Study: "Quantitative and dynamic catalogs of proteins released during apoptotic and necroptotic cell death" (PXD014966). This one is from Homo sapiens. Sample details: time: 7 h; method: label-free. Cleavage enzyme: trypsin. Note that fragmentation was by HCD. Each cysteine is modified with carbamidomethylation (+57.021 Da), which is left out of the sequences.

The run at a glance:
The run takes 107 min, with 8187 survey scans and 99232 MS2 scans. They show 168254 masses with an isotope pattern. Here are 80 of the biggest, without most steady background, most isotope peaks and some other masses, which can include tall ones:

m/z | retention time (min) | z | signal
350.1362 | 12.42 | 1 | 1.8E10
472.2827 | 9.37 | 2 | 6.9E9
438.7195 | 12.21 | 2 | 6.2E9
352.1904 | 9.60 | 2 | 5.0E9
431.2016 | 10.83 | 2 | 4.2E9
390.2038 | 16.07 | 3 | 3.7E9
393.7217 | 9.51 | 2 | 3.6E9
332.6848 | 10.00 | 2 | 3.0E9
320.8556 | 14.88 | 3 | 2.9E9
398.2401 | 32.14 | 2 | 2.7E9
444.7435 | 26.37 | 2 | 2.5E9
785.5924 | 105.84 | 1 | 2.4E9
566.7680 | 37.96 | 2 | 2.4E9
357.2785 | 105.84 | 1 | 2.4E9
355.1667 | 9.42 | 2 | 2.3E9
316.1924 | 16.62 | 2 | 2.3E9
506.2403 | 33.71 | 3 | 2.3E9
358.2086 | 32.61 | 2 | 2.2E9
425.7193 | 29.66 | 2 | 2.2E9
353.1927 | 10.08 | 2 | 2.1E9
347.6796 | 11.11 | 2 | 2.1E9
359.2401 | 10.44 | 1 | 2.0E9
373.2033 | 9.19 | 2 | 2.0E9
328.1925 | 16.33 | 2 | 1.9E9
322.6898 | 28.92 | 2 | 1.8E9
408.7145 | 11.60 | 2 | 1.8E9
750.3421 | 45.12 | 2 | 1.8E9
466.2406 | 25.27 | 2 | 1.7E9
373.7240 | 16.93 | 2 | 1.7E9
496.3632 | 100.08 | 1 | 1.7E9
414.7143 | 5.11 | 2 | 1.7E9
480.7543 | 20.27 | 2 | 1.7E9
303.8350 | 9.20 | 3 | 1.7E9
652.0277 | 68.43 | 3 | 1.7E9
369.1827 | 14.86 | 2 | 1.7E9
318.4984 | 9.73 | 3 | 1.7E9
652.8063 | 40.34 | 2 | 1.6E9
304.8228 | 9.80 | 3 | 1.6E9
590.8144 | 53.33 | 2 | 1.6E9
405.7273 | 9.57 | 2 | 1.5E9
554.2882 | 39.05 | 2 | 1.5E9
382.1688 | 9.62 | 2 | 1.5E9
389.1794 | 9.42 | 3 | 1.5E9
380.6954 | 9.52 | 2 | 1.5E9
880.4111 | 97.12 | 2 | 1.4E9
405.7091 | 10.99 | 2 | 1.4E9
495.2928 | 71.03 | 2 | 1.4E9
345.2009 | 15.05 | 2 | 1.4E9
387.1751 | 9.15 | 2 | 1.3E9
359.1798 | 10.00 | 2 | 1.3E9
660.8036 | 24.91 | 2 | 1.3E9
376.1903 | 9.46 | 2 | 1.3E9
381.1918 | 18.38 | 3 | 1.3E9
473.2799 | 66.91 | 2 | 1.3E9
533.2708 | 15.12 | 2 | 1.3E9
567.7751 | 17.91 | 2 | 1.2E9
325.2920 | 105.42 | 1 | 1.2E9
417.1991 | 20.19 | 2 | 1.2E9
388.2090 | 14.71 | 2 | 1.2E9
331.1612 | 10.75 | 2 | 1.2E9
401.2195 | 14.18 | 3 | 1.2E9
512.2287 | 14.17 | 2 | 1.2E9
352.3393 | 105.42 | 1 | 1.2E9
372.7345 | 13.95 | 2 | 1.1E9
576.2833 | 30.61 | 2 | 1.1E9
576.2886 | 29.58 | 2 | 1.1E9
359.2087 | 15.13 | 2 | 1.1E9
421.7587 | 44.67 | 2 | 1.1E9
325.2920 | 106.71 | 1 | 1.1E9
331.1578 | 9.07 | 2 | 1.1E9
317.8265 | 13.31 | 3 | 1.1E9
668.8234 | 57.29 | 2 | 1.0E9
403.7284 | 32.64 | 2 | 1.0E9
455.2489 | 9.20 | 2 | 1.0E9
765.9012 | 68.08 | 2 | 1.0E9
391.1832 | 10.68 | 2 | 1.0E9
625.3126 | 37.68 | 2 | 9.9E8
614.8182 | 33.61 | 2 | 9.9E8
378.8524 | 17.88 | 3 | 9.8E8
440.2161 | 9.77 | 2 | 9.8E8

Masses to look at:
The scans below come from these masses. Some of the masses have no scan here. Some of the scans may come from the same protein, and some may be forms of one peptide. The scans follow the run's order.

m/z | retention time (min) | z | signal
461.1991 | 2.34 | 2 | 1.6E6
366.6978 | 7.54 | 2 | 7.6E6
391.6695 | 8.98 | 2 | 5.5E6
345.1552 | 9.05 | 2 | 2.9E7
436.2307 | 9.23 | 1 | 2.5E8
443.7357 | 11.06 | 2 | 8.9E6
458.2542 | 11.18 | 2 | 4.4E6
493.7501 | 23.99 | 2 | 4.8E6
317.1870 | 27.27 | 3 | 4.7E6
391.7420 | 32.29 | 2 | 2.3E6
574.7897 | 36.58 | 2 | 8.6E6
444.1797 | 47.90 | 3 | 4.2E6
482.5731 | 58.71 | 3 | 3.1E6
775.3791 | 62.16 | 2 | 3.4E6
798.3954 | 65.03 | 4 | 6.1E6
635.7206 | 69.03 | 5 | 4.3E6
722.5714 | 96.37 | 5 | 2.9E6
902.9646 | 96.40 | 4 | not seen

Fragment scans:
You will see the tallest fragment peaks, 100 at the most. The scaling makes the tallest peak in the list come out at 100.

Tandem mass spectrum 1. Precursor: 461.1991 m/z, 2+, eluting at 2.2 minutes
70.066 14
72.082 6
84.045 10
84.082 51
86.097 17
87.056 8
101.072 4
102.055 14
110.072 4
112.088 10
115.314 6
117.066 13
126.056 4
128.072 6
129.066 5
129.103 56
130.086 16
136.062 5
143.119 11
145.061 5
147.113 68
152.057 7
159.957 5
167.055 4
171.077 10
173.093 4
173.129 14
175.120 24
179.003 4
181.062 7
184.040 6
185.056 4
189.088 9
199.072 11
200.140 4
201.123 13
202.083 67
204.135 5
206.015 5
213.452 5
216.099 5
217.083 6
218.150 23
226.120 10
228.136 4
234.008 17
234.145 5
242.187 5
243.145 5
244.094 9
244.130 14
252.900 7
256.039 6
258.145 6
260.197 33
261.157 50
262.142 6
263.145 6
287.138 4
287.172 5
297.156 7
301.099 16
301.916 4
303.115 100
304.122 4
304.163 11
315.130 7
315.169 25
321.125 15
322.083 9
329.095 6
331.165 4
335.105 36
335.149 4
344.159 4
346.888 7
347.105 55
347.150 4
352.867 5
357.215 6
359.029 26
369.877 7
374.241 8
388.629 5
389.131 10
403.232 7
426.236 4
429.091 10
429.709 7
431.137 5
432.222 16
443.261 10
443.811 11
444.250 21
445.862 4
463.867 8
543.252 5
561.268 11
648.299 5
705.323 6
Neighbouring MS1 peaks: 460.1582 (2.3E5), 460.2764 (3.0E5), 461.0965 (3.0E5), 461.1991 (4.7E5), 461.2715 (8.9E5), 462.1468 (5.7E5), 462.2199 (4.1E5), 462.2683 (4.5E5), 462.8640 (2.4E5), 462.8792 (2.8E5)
Matches:
  ESGSEQER [90%]
From: Protein RRP5 homolog (PDCD11, Q14690)
Peak assignments: 175.120 is y1+ | 432.222 is y3+ | 102.055 is a1+ | 199.072 is b2-H2O+ | 561.268 is y4+ | 304.163 is y2+ | 112.088 is immonium R-NH3 | 84.045 is immonium E-H2O | 189.088 is a2+ | 705.323 is y6+ | 217.083 is b2+ | 543.252 is y4-H2O+ | 648.299 is y5+ | 344.159 is y6-H2O++ | 287.138 is y2-NH3+ | 101.072 is immonium Q

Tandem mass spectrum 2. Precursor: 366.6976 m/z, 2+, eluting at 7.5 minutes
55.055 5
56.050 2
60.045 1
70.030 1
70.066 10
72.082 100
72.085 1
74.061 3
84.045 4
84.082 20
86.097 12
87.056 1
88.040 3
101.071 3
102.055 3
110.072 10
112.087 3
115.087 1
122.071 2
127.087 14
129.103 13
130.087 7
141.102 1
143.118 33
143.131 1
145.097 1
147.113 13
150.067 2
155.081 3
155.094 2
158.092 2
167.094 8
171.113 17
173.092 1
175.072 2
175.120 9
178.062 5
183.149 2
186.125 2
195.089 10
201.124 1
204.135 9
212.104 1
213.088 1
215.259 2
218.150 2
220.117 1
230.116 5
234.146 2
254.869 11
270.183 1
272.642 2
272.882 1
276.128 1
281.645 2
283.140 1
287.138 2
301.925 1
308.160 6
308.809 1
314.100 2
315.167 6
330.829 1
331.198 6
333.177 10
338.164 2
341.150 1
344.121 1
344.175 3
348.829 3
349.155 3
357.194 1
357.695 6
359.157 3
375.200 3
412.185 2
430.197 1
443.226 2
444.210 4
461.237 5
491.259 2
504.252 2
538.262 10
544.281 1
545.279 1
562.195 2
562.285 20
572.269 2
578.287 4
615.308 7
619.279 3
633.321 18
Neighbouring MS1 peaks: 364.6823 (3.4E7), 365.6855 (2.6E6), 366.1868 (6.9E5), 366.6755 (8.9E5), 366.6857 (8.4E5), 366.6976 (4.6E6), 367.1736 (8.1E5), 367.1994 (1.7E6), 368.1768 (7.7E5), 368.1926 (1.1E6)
Matches:
  VATQEGK [99%]
From: Gamma-glutamylcyclotransferase (GGCT, O75223)
Peak assignments: 72.082 is immonium V | 143.118 is a2+ | 562.285 is y5+ | 84.082 is immonium K-NH3 | 633.321 is y6+ | 171.113 is b2+ | 129.103 is y1-H2O+ | 147.113 is y1+ | 333.177 is y3+ | 204.135 is y2+ | 615.308 is y6-H2O+ | 130.087 is y1-NH3+ | 308.160 is y6-H2O++ | 315.167 is y3-H2O+ | 357.695 is precursor-H2O++ | 230.116 is internal-TQ | 461.237 is y4+ | 84.045 is immonium E-H2O | 444.210 is y4-NH3+ | 102.055 is immonium E | 101.071 is immonium Q | 359.157 is internal-TQE | 74.061 is immonium T | 155.081 is internal-AT-H2O | 443.226 is y4-H2O+ | 186.125 is y2-H2O+ | 272.642 is y5-H2O++ | 281.645 is y5++ | 145.097 is internal-AT-CO | 173.092 is internal-AT | 430.197 is internal-ATQE | 212.104 is internal-TQ-H2O

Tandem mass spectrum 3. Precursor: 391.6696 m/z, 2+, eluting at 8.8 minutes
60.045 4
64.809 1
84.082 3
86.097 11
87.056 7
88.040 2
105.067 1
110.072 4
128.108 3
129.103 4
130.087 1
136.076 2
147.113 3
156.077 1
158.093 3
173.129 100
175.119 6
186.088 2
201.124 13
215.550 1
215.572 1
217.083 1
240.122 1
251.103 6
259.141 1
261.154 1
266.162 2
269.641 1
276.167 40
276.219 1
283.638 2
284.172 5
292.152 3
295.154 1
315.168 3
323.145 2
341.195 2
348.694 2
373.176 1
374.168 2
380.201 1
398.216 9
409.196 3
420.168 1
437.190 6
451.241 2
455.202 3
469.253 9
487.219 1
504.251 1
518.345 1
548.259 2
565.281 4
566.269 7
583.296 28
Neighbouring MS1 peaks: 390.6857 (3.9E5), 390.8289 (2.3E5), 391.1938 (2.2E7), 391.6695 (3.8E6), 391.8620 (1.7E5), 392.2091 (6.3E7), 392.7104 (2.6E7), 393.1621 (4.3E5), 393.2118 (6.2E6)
Matches: no confident match
Seems to contain ions of: SINAGGHK, charge 2, m/z 392.21; its peaks: 147.113 is y1+ | 201.124 is b2+ | 284.172 is y2+ | 315.168 is b3+ | 341.195 is y3+ | 398.216 is y4+ | 469.253 is y5+ | 583.296 is y6+

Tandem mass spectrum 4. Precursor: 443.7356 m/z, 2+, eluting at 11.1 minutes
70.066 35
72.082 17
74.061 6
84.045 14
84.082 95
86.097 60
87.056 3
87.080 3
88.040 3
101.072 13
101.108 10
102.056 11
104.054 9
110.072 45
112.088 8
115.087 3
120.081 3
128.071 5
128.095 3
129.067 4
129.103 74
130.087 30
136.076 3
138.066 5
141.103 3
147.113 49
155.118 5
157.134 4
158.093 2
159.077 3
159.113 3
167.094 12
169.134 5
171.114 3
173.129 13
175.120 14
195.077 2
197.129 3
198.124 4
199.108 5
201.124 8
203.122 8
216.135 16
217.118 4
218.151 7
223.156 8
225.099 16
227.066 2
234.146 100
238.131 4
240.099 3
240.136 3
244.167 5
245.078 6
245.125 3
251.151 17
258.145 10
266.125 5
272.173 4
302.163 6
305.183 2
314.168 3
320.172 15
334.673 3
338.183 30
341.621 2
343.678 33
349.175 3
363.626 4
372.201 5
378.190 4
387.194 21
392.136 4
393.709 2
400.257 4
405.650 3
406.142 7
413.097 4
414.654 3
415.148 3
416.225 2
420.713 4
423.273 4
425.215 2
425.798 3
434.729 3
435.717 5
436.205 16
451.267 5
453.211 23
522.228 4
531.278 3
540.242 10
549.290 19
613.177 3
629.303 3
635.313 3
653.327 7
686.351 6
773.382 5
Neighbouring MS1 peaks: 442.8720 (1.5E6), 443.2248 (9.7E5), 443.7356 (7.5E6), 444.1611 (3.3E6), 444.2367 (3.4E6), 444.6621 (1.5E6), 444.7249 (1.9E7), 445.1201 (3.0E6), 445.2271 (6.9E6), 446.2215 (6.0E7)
Matches:
  LSHLSDSK [99%]
From: Protein RRP5 homolog (PDCD11, Q14690)
Peak assignments: 234.146 is y2+ | 84.082 is immonium K-NH3 | 129.103 is y1-H2O+ | 86.097 is immonium L/I | 147.113 is y1+ | 110.072 is immonium H | 343.678 is y6++ | 130.087 is y1-NH3+ | 338.183 is b3+ | 453.211 is internal-HLSD | 387.194 is y7++ | 549.290 is y5+ | 251.151 is internal-HL | 436.205 is y4+ | 225.099 is internal-SH | 216.135 is y2-H2O+ | 320.172 is b3-H2O+ | 173.129 is a2+ | 101.108 is immonium K | 201.124 is b2+ | 223.156 is internal-HL-CO | 653.327 is b6+ | 686.351 is y6+ | 451.267 is b4+ | 773.382 is y7+ | 378.190 is y7-H2O++ | 217.118 is y2-NH3+ | 423.273 is a4+ | 531.278 is y5-H2O+ | 88.040 is immonium D | 349.175 is y3+ | 635.313 is b6-H2O+ | 434.729 is precursor-H2O++ | 334.673 is y6-H2O++ | 425.215 is internal-SHLS

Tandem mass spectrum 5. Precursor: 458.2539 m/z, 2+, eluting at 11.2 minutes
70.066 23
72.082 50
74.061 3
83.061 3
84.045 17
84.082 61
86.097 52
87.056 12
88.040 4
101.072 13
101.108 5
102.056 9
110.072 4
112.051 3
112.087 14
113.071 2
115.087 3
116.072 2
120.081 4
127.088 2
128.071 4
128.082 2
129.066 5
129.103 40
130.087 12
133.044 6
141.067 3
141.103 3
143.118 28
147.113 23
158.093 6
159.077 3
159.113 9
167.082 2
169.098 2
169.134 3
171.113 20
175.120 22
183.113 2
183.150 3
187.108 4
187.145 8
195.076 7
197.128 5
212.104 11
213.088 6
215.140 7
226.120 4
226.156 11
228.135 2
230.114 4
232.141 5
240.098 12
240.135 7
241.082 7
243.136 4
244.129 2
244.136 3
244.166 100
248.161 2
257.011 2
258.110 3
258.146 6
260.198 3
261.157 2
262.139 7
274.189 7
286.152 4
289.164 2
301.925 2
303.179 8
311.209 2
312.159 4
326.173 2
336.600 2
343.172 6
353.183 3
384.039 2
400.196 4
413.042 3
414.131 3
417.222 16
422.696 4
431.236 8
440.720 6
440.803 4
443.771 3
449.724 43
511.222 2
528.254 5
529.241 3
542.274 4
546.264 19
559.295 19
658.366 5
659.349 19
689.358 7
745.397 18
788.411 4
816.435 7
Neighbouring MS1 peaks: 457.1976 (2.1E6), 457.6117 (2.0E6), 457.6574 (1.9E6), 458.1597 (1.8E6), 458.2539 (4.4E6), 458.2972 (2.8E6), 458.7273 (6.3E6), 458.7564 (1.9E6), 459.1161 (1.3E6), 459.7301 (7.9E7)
Matches:
  VASVQQQR [99%]
From: Perilipin-3 (PLIN3, O60664)
Peak assignments: 72.082 is immonium V | 143.118 is a2+ | 175.120 is y1+ | 171.113 is b2+ | 559.295 is y4+ | 745.397 is y6+ | 84.045 is immonium Q-NH3 | 112.087 is immonium R-NH3 | 101.072 is immonium Q | 303.179 is y2+ | 431.236 is y3+ | 240.135 is b3-H2O+ | 816.435 is y7+ | 258.146 is b3+ | 158.093 is y1-NH3+ | 658.366 is y5+ | 286.152 is y2-NH3+ | 542.274 is y4-NH3+

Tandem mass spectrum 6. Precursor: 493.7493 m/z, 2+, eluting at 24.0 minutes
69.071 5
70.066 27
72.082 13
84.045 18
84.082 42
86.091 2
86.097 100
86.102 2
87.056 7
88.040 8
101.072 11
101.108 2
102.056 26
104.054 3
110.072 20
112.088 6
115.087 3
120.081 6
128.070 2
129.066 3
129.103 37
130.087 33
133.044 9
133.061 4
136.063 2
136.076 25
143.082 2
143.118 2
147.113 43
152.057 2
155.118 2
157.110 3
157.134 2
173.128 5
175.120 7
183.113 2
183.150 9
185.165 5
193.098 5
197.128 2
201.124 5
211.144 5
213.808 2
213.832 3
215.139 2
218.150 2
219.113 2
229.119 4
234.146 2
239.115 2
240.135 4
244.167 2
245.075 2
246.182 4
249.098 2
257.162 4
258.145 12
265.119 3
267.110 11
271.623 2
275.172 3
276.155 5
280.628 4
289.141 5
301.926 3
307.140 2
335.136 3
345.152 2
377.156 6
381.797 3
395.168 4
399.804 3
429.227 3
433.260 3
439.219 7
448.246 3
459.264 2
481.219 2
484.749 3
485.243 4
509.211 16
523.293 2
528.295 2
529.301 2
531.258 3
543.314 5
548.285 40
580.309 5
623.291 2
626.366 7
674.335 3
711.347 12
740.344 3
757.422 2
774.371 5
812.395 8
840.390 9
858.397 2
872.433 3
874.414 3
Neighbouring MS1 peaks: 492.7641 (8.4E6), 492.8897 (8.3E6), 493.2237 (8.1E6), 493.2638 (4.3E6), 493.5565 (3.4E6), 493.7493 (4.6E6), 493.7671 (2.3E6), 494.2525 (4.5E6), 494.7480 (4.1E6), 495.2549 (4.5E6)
Matches:
  RYLDYEK [90%]
From: Protein RRP5 homolog (PDCD11, Q14690)
Peak assignments: 86.097 is immonium L/I | 147.113 is y1+ | 84.082 is immonium K-NH3 | 548.285 is b4+ | 129.103 is y1-H2O+ | 130.087 is y1-NH3+ | 102.056 is immonium E | 136.076 is immonium Y | 84.045 is immonium E-H2O | 711.347 is b5+ | 258.145 is y2-H2O+ | 840.390 is b6+ | 88.040 is immonium D | 812.395 is a6+ | 439.219 is y3+ | 112.088 is immonium R-NH3 | 276.155 is y2+ | 485.243 is precursor-NH3++ | 531.258 is b4-NH3+ | 433.260 is b3+ | 484.749 is precursor-H2O++ | 101.108 is immonium K
Likely also present: HEQNIDCGGGYVK, charge 3, m/z 492.89; its peaks: 246.182 is y2+ | 267.110 is b2+ | 395.168 is b3+ | 509.211 is b4+ | 523.293 is y5+ | 580.309 is y6+ | 740.344 is y7+

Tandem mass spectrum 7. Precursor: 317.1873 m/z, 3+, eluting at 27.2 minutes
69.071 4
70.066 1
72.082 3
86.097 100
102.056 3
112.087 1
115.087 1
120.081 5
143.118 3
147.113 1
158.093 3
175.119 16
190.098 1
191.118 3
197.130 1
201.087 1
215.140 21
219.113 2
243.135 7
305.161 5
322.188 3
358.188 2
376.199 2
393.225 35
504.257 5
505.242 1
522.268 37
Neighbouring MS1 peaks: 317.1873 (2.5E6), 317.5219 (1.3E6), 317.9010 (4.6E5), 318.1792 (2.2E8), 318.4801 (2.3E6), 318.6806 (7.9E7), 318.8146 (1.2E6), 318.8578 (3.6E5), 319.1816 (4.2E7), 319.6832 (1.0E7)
Matches:
  AVLAVHPDK [40%]
  SKIVAEFR [30%]
From: Cyclin-G-associated kinase (GAK, O14976), if the peptide is right
Peak assignments (top candidate): 86.097 is immonium L/I | 393.225 is b8-H2O++ | 143.118 is a2+ | 72.082 is immonium V | 70.066 is immonium P | 147.113 is y1+

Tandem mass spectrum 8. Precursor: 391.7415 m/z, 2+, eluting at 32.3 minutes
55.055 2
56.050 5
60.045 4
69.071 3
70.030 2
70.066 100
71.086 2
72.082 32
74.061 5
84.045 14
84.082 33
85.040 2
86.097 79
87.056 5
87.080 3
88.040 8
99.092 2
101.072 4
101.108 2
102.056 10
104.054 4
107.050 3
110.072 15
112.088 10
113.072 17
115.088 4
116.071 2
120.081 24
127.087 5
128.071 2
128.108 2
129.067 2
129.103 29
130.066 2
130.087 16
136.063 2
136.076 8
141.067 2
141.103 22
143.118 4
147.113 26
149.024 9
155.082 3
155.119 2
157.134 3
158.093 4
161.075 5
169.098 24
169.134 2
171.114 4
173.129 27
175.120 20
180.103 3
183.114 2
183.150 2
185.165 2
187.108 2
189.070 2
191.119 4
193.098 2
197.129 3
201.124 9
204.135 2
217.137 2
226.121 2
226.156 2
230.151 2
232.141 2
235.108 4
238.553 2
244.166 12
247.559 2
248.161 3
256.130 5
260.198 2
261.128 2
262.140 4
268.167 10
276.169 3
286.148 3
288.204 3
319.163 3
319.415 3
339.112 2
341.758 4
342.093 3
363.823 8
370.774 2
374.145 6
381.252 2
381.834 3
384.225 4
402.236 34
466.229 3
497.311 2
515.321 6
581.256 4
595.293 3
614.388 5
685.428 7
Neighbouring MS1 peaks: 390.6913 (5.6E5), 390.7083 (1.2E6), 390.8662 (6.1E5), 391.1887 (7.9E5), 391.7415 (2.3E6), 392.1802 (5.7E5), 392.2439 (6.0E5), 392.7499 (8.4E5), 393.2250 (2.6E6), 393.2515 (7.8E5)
Matches:
  PAVLPGTK [99%]
From: Transcription initiation factor TFIID subunit 4 (TAF4, O00268)
Peak assignments: 70.066 is immonium P | 86.097 is immonium L/I | 402.236 is y4+ | 84.082 is immonium K-NH3 | 72.082 is immonium V | 129.103 is y1-H2O+ | 147.113 is y1+ | 169.098 is b2+ | 141.103 is a2+ | 130.087 is y1-NH3+ | 268.167 is b3+ | 685.428 is y7+ | 515.321 is y5+ | 74.061 is immonium T | 614.388 is y6+ | 127.087 is internal-PG-CO | 256.130 is internal-PGT | 384.225 is y4-H2O+ | 143.118 is internal-AV-CO | 171.114 is internal-AV | 248.161 is y2+ | 155.082 is internal-PG | 101.108 is immonium K | 381.252 is b4+ | 230.151 is y2-H2O+ | 497.311 is y5-H2O+

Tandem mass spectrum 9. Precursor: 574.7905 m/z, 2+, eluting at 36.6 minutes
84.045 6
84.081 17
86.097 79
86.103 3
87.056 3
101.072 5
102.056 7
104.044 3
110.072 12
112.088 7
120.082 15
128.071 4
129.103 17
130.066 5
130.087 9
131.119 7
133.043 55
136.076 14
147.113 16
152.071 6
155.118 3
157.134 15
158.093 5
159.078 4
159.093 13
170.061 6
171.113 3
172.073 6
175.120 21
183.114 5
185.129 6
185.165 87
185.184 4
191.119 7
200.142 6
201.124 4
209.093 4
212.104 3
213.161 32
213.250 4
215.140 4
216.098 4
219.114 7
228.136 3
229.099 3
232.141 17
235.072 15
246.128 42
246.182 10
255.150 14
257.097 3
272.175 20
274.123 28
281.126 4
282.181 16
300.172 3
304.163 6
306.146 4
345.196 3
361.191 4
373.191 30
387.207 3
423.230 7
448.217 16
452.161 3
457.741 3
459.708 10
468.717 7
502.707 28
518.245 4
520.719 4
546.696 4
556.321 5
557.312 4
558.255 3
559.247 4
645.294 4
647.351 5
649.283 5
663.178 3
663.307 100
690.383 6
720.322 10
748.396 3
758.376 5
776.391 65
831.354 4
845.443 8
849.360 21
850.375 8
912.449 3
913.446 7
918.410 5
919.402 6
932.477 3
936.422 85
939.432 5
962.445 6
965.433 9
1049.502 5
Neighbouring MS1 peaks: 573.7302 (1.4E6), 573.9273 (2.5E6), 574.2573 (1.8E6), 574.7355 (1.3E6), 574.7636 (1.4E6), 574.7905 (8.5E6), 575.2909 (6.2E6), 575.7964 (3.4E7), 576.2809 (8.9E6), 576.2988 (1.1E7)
Matches:
  VLCLSQSEGR [99%]
From: Protein RRP5 homolog (PDCD11, Q14690)
Peak assignments: 663.307 is y6+ | 185.165 is a2+ | 936.422 is y8+ | 86.097 is immonium L/I | 776.391 is y7+ | 133.043 is immonium C(cam) | 246.128 is internal-LC-CO | 213.161 is b2+ | 373.191 is b3+ | 274.123 is internal-LC | 175.120 is y1+ | 232.141 is y2+ | 448.217 is y4+ | 459.708 is y8-H2O++ | 102.056 is immonium E | 112.088 is immonium R-NH3 | 468.717 is y8++ | 919.402 is y8-NH3+ | 84.045 is immonium E-H2O | 918.410 is y8-H2O+ | 158.093 is y1-NH3+ | 1049.502 is y9+ | 758.376 is y7-H2O+ | 183.114 is internal-LS-H2O | 101.072 is immonium Q | 559.247 is y5-NH3+ | 216.098 is internal-SQ | 645.294 is y6-H2O+ | 201.124 is internal-LS | 345.196 is a3+ | 387.207 is internal-LCL

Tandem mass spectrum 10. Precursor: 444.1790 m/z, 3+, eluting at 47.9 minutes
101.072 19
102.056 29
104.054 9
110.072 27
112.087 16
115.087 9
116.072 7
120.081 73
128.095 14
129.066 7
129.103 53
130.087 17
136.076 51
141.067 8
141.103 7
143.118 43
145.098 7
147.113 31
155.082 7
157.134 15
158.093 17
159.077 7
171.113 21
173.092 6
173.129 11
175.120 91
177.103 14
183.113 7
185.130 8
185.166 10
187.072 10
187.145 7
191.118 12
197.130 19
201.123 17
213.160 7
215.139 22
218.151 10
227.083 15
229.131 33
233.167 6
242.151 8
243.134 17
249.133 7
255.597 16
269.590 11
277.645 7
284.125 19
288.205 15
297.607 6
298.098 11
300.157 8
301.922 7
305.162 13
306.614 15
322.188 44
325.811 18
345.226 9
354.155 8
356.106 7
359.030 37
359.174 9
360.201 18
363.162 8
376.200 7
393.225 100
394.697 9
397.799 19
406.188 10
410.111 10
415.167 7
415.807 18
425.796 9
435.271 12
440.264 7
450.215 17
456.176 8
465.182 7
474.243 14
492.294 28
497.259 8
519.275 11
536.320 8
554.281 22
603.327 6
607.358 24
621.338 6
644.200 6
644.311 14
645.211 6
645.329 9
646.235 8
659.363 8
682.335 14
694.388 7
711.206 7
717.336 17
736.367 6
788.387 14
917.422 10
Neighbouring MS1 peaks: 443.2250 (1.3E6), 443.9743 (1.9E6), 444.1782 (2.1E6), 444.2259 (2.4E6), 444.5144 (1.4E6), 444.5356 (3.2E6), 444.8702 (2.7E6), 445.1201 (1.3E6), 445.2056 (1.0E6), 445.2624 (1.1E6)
Matches: no reliable match
Seems to contain ions of: TKPADMVIEAYGHGQR, charge 4, m/z 443.97; its peaks: 175.120 is y1+ | 360.201 is y3+ | 497.259 is y4+ | 554.281 is y5+ | 644.311 is b6+ | 917.422 is y8+

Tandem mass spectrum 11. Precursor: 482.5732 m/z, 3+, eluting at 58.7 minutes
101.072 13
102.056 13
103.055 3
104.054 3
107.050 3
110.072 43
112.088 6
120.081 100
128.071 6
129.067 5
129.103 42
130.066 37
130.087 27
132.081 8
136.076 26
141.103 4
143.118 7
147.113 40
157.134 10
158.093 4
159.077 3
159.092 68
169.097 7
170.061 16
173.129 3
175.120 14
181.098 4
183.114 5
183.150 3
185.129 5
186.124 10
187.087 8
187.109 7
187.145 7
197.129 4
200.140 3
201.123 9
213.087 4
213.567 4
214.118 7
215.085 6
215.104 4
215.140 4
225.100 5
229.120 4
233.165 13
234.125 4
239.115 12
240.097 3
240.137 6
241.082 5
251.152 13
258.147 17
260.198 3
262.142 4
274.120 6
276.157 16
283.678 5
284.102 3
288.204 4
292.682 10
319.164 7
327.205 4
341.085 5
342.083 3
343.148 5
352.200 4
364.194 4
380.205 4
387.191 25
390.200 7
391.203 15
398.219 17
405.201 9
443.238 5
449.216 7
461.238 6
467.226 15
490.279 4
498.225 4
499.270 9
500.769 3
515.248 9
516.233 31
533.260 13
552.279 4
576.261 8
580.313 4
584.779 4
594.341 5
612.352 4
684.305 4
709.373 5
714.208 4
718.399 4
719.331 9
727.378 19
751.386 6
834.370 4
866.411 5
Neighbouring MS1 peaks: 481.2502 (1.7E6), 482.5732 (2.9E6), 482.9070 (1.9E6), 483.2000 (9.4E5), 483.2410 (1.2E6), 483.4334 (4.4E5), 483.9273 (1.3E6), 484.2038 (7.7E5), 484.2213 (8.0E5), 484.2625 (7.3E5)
Matches:
  FLHTLDWQEEK [99%]
From: Cyclin-G-associated kinase (GAK, O14976)
Peak assignments: 120.081 is immonium F | 159.092 is immonium W | 110.072 is immonium H | 129.103 is y1-H2O+ | 147.113 is y1+ | 130.066 is y2-NH3++ | 516.233 is y4-NH3+ | 130.087 is y1-NH3+ | 387.191 is y3-H2O+ | 727.378 is b6+ | 258.147 is y2-H2O+ | 398.219 is b3+ | 276.157 is y2+ | 467.226 is internal-HTLD | 533.260 is y4+ | 101.072 is immonium Q | 233.165 is a2+ | 102.056 is immonium E | 251.152 is internal-LH | 239.115 is internal-HT | 405.201 is y3+ | 499.270 is b4+ | 201.123 is internal-LD-CO | 719.331 is y5+ | 515.248 is y4-H2O+ | 187.145 is internal-TL-CO | 709.373 is b6-H2O+ | 594.341 is b5-H2O+ | 215.140 is internal-TL | 612.352 is b5+ | 197.129 is internal-TL-H2O | 352.200 is internal-LHT | 834.370 is y6+ | 364.194 is b6++ | 380.205 is b3-H2O+ | 229.120 is internal-LD

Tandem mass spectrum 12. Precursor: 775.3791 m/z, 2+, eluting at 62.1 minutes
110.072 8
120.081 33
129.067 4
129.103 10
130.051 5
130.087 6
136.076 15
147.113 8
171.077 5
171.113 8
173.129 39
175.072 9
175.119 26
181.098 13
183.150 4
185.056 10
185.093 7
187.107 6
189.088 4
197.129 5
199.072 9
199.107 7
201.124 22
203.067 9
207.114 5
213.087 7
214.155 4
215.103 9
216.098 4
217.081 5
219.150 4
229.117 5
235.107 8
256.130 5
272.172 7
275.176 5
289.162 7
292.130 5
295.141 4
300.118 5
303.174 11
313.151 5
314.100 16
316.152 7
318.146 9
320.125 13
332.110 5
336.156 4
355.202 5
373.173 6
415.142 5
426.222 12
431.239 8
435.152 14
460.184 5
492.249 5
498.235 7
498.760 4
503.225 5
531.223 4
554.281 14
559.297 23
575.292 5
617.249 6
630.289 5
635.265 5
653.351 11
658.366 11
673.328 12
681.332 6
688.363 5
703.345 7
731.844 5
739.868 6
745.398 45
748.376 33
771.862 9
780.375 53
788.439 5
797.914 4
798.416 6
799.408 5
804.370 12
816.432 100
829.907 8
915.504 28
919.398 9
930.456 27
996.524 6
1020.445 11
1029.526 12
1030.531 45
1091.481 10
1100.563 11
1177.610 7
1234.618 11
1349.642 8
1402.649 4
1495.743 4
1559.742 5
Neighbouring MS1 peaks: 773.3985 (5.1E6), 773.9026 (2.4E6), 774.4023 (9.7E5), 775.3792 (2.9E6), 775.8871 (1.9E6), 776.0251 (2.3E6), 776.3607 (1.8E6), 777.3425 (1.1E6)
Relative to scan 5, the neutral mass is about 634.25 Da heavier. Shared peaks include scan 5's y1+, y2+, y3+, y4+, y5+, y6+ and y7+.
Matches:
  SLDGFDVASVQQQR [90%]
From: Perilipin-3 (PLIN3, O60664)
Peak assignments: 816.432 is y7+ | 745.398 is y6+ | 1030.531 is y9+ | 173.129 is a2+ | 120.081 is immonium F | 915.504 is y8+ | 175.119 is y1+ | 559.297 is y4+ | 201.124 is b2+ | 435.152 is internal-DGFD | 320.125 is internal-DGF | 303.174 is y2+ | 658.366 is y5+ | 1234.618 is y11+ | 215.103 is internal-DV | 1349.642 is y12+ | 171.113 is internal-VA | 431.239 is y3+ | 316.152 is b3+ | 1177.610 is y10+ | 373.173 is b4+ | 187.107 is internal-SV | 798.416 is y7-H2O+ | 799.408 is y7-NH3+ | 229.117 is internal-LD | 635.265 is b6+

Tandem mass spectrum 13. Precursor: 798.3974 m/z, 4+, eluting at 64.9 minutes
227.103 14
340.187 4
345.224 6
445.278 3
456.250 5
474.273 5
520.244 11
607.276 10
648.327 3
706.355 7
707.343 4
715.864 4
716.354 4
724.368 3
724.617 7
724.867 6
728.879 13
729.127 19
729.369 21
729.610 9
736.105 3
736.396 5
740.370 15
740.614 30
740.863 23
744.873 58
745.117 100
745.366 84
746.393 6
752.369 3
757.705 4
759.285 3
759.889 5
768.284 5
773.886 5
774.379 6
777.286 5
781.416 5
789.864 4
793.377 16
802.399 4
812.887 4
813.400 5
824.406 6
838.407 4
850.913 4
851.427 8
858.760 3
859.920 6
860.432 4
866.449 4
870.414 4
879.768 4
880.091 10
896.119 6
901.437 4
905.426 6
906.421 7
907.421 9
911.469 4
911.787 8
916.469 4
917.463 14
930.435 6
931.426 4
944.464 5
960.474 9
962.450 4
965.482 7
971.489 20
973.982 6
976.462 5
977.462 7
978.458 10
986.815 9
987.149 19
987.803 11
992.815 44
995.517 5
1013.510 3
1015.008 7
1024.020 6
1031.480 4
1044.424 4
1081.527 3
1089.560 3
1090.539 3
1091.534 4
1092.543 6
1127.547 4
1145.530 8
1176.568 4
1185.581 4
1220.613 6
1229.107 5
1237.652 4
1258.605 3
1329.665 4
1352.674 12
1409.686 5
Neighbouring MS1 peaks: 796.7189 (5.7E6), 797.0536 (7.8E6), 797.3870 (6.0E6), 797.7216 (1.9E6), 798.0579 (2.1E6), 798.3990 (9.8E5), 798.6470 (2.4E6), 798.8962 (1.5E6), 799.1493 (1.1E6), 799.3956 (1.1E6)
Matches:
  TIPELSVRPSELEDGHTALNTHSVSPM(+15.99)EK [99%]
From: Protein RRP5 homolog (PDCD11, Q14690)
Peak assignments: 992.815 is y27+++ | 793.377 is y7+ | 917.463 is y25+++ | 520.244 is y4+ | 607.276 is y5+ | 960.474 is y26+++ | 1145.530 is y10+ | 1015.008 is b19-NH3++ | 706.355 is y6+ | 930.435 is y8+ | 456.250 is y4-CH4SO+ | 1031.480 is y9+ | 812.887 is y15++ | 715.864 is y13++ | 1329.665 is y12+ | 879.768 is y24+++ | 870.414 is y16++ | 707.343 is y13-NH3++ | 838.407 is y16-CH4SO++ | 1258.605 is y11+ | 1081.527 is y10-CH4SO+

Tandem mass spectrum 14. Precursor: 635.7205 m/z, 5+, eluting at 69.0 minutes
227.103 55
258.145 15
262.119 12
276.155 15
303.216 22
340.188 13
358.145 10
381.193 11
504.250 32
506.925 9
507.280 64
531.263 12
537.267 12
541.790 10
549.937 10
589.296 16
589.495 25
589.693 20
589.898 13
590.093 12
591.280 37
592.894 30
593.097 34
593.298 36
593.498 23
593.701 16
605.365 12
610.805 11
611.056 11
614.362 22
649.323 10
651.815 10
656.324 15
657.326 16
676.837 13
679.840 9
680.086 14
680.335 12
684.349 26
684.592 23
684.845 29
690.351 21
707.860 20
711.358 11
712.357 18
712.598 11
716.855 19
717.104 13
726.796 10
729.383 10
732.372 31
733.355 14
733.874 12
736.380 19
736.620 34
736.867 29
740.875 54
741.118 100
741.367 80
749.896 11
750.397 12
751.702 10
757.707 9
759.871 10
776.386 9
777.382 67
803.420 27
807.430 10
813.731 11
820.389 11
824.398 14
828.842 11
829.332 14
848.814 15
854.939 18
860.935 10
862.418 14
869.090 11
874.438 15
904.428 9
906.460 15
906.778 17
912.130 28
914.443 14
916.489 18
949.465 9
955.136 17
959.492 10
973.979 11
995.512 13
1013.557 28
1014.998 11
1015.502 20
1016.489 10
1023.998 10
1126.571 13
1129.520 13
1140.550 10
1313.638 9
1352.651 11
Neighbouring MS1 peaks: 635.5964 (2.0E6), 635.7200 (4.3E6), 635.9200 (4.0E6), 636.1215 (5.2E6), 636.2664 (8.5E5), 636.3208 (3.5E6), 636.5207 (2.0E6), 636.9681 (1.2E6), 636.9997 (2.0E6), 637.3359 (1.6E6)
Against scan 13, this peptide measures about 15.99 Da lighter. Moved by the same mass: that scan's y4+ to 504.250, y5+ to 591.280, y6+ to 690.351, y7+ to 777.382, y8+ to 914.443.
Matches:
  TIPELSVRPSELEDGHTALNTHSVSPMEK [99%]
From: Protein RRP5 homolog (PDCD11, Q14690)
Peak assignments: 777.382 is y7+ | 591.280 is y5+ | 593.298 is y27^5 2nd isotope | 593.097 is y27^5 isotope | 504.250 is y4+ | 592.894 is y27^5 | 912.130 is y25+++ | 803.420 is b15-H2O++ | 593.498 is y27^5 3rd isotope | 690.351 is y6+ | 1015.502 is y9+ | 707.860 is y13++ | 955.136 is y26+++ | 657.326 is y12++ | 874.438 is y24+++ | 276.155 is y2+ | 258.145 is y2-H2O+ | 914.443 is y8+ | 862.418 is y16++ | 340.188 is internal-IPE | 1129.520 is y10+ | 1014.998 is b19-NH3++ | 358.145 is internal-PME | 1313.638 is y12+ | 776.386 is y14++

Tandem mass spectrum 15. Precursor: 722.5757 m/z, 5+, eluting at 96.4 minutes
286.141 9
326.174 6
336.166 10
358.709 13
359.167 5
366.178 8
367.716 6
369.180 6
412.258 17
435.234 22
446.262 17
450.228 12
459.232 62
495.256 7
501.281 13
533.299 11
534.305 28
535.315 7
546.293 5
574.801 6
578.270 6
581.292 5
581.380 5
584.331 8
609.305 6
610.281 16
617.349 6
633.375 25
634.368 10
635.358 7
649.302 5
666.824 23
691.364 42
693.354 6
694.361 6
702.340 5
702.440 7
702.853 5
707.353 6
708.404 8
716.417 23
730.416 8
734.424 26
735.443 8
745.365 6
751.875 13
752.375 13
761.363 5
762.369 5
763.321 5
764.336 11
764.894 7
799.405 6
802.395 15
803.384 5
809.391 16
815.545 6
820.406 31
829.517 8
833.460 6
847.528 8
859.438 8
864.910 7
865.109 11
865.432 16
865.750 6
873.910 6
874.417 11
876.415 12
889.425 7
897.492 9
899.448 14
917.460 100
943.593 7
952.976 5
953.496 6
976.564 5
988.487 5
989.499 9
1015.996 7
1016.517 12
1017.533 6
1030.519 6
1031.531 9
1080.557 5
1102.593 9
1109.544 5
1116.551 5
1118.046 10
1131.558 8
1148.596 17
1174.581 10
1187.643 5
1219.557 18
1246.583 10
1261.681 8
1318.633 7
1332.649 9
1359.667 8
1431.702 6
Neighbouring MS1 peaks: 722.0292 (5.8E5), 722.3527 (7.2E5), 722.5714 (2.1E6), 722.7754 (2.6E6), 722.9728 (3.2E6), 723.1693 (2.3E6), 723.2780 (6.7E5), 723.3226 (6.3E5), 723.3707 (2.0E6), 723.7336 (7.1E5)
Matches:
  PTHVVVTLEDGIIGCIHASHILDDVPEGTSPTTK [90%]
From: Protein RRP5 homolog (PDCD11, Q14690)
Peak assignments: 917.460 is y9+ | 459.232 is y9++ | 691.364 is y7+ | 820.406 is y8+ | 534.305 is b5+ | 734.424 is b7+ | 633.375 is b6+ | 716.417 is b7-H2O+ | 435.234 is b4+ | 446.262 is y4+ | 1148.596 is b11+ | 802.395 is y8-H2O+ | 899.448 is y9-H2O+ | 358.709 is b7-H2O++ | 1016.517 is y10+ | 450.228 is y9-H2O++ | 533.299 is y5+ | 865.109 is b24+++ | 1174.581 is y22++ | 1118.046 is y21++ | 336.166 is b3+ | 1246.583 is y12+ | 286.141 is internal-DGI | 1359.667 is y13+ | 1261.681 is b12+ | 1131.558 is y11+ | 574.801 is b11++ | 367.716 is b7++ | 326.174 is internal-VPE | 803.384 is y8-NH3+ | 976.564 is b9+ | 546.293 is b10++ | 952.976 is y18++ | 1109.544 is y21-NH3++

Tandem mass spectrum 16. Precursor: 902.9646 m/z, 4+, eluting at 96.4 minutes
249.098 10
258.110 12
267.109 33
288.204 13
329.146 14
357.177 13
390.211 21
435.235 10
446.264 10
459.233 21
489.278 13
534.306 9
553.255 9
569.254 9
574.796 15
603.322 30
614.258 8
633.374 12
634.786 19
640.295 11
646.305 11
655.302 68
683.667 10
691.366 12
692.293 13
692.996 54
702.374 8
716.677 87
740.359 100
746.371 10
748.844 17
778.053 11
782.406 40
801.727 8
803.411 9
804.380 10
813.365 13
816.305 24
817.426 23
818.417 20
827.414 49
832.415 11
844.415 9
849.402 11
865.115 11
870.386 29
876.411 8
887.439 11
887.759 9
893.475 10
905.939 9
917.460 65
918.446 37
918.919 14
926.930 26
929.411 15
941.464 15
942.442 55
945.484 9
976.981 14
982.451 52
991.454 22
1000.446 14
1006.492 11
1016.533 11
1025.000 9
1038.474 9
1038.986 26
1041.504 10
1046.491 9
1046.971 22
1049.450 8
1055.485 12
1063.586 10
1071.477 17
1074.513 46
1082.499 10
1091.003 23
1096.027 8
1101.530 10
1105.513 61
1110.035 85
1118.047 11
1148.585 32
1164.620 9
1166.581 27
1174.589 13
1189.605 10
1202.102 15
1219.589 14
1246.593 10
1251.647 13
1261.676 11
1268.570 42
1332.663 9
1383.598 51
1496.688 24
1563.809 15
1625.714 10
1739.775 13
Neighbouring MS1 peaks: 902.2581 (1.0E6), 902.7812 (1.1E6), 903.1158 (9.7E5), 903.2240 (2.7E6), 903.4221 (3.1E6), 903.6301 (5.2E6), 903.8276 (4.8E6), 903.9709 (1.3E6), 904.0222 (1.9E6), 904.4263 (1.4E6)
The same neutral mass as scan 15, in a different charge state and at about the same time. Recurring here: scan 15's y4+, y7+, y9+, y9++, y10+, y12+, y21++ and y22++.
Matches:
  PTHVVVTLEDGIIGCIHASHILDDVPEGTSPTTK [90%]
From: Protein RRP5 homolog (PDCD11, Q14690)
Peak assignments: 917.460 is y9+ | 1148.585 is b11+ | 459.233 is y9++ | 574.796 is b11++ | 1174.589 is y22++ | 691.366 is y7+ | 633.374 is b6+ | 865.115 is b24+++ | 1118.047 is y21++ | 1261.676 is b12+ | 1016.533 is y10+ | 435.235 is b4+ | 1246.593 is y12+ | 446.264 is y4+ | 534.306 is b5+

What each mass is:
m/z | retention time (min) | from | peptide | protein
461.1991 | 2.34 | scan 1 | ESGSEQER | PDCD11
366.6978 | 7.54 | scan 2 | VATQEGK | GGCT
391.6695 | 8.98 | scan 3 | no label | -
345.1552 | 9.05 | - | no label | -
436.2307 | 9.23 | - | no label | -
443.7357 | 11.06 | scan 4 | LSHLSDSK | PDCD11
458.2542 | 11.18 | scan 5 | VASVQQQR | PLIN3
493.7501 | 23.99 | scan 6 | RYLDYEK | PDCD11
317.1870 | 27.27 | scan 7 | AVLAVHPDK (only a guess) | GAK, if the peptide is right
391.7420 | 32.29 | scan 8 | PAVLPGTK | TAF4
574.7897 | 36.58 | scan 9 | VLCLSQSEGR | PDCD11
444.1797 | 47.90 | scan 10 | no label | -
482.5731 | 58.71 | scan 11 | FLHTLDWQEEK | GAK
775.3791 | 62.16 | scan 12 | SLDGFDVASVQQQR | PLIN3
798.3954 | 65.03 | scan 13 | TIPELSVRPSELEDGHTALNTHSVSPM(+15.99)EK | PDCD11
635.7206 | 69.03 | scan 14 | TIPELSVRPSELEDGHTALNTHSVSPMEK | PDCD11
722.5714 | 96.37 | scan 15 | PTHVVVTLEDGIIGCIHASHILDDVPEGTSPTTK | PDCD11
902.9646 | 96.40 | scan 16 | PTHVVVTLEDGIIGCIHASHILDDVPEGTSPTTK | PDCD11

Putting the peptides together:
- Scans 1, 4, 6, 9, 13, 14, 15 and 16: 6 peptides of Protein RRP5 homolog (PDCD11, Q14690). These scans cover residues 396-403, 692-701, 1048-1081, 1114-1142, 1475-1482 and 1837-1843 of its 1871 residues.
- Scans 5 and 12: 2 peptides of Perilipin-3 (PLIN3, O60664). These scans cover residues 217-230 of its 434 residues.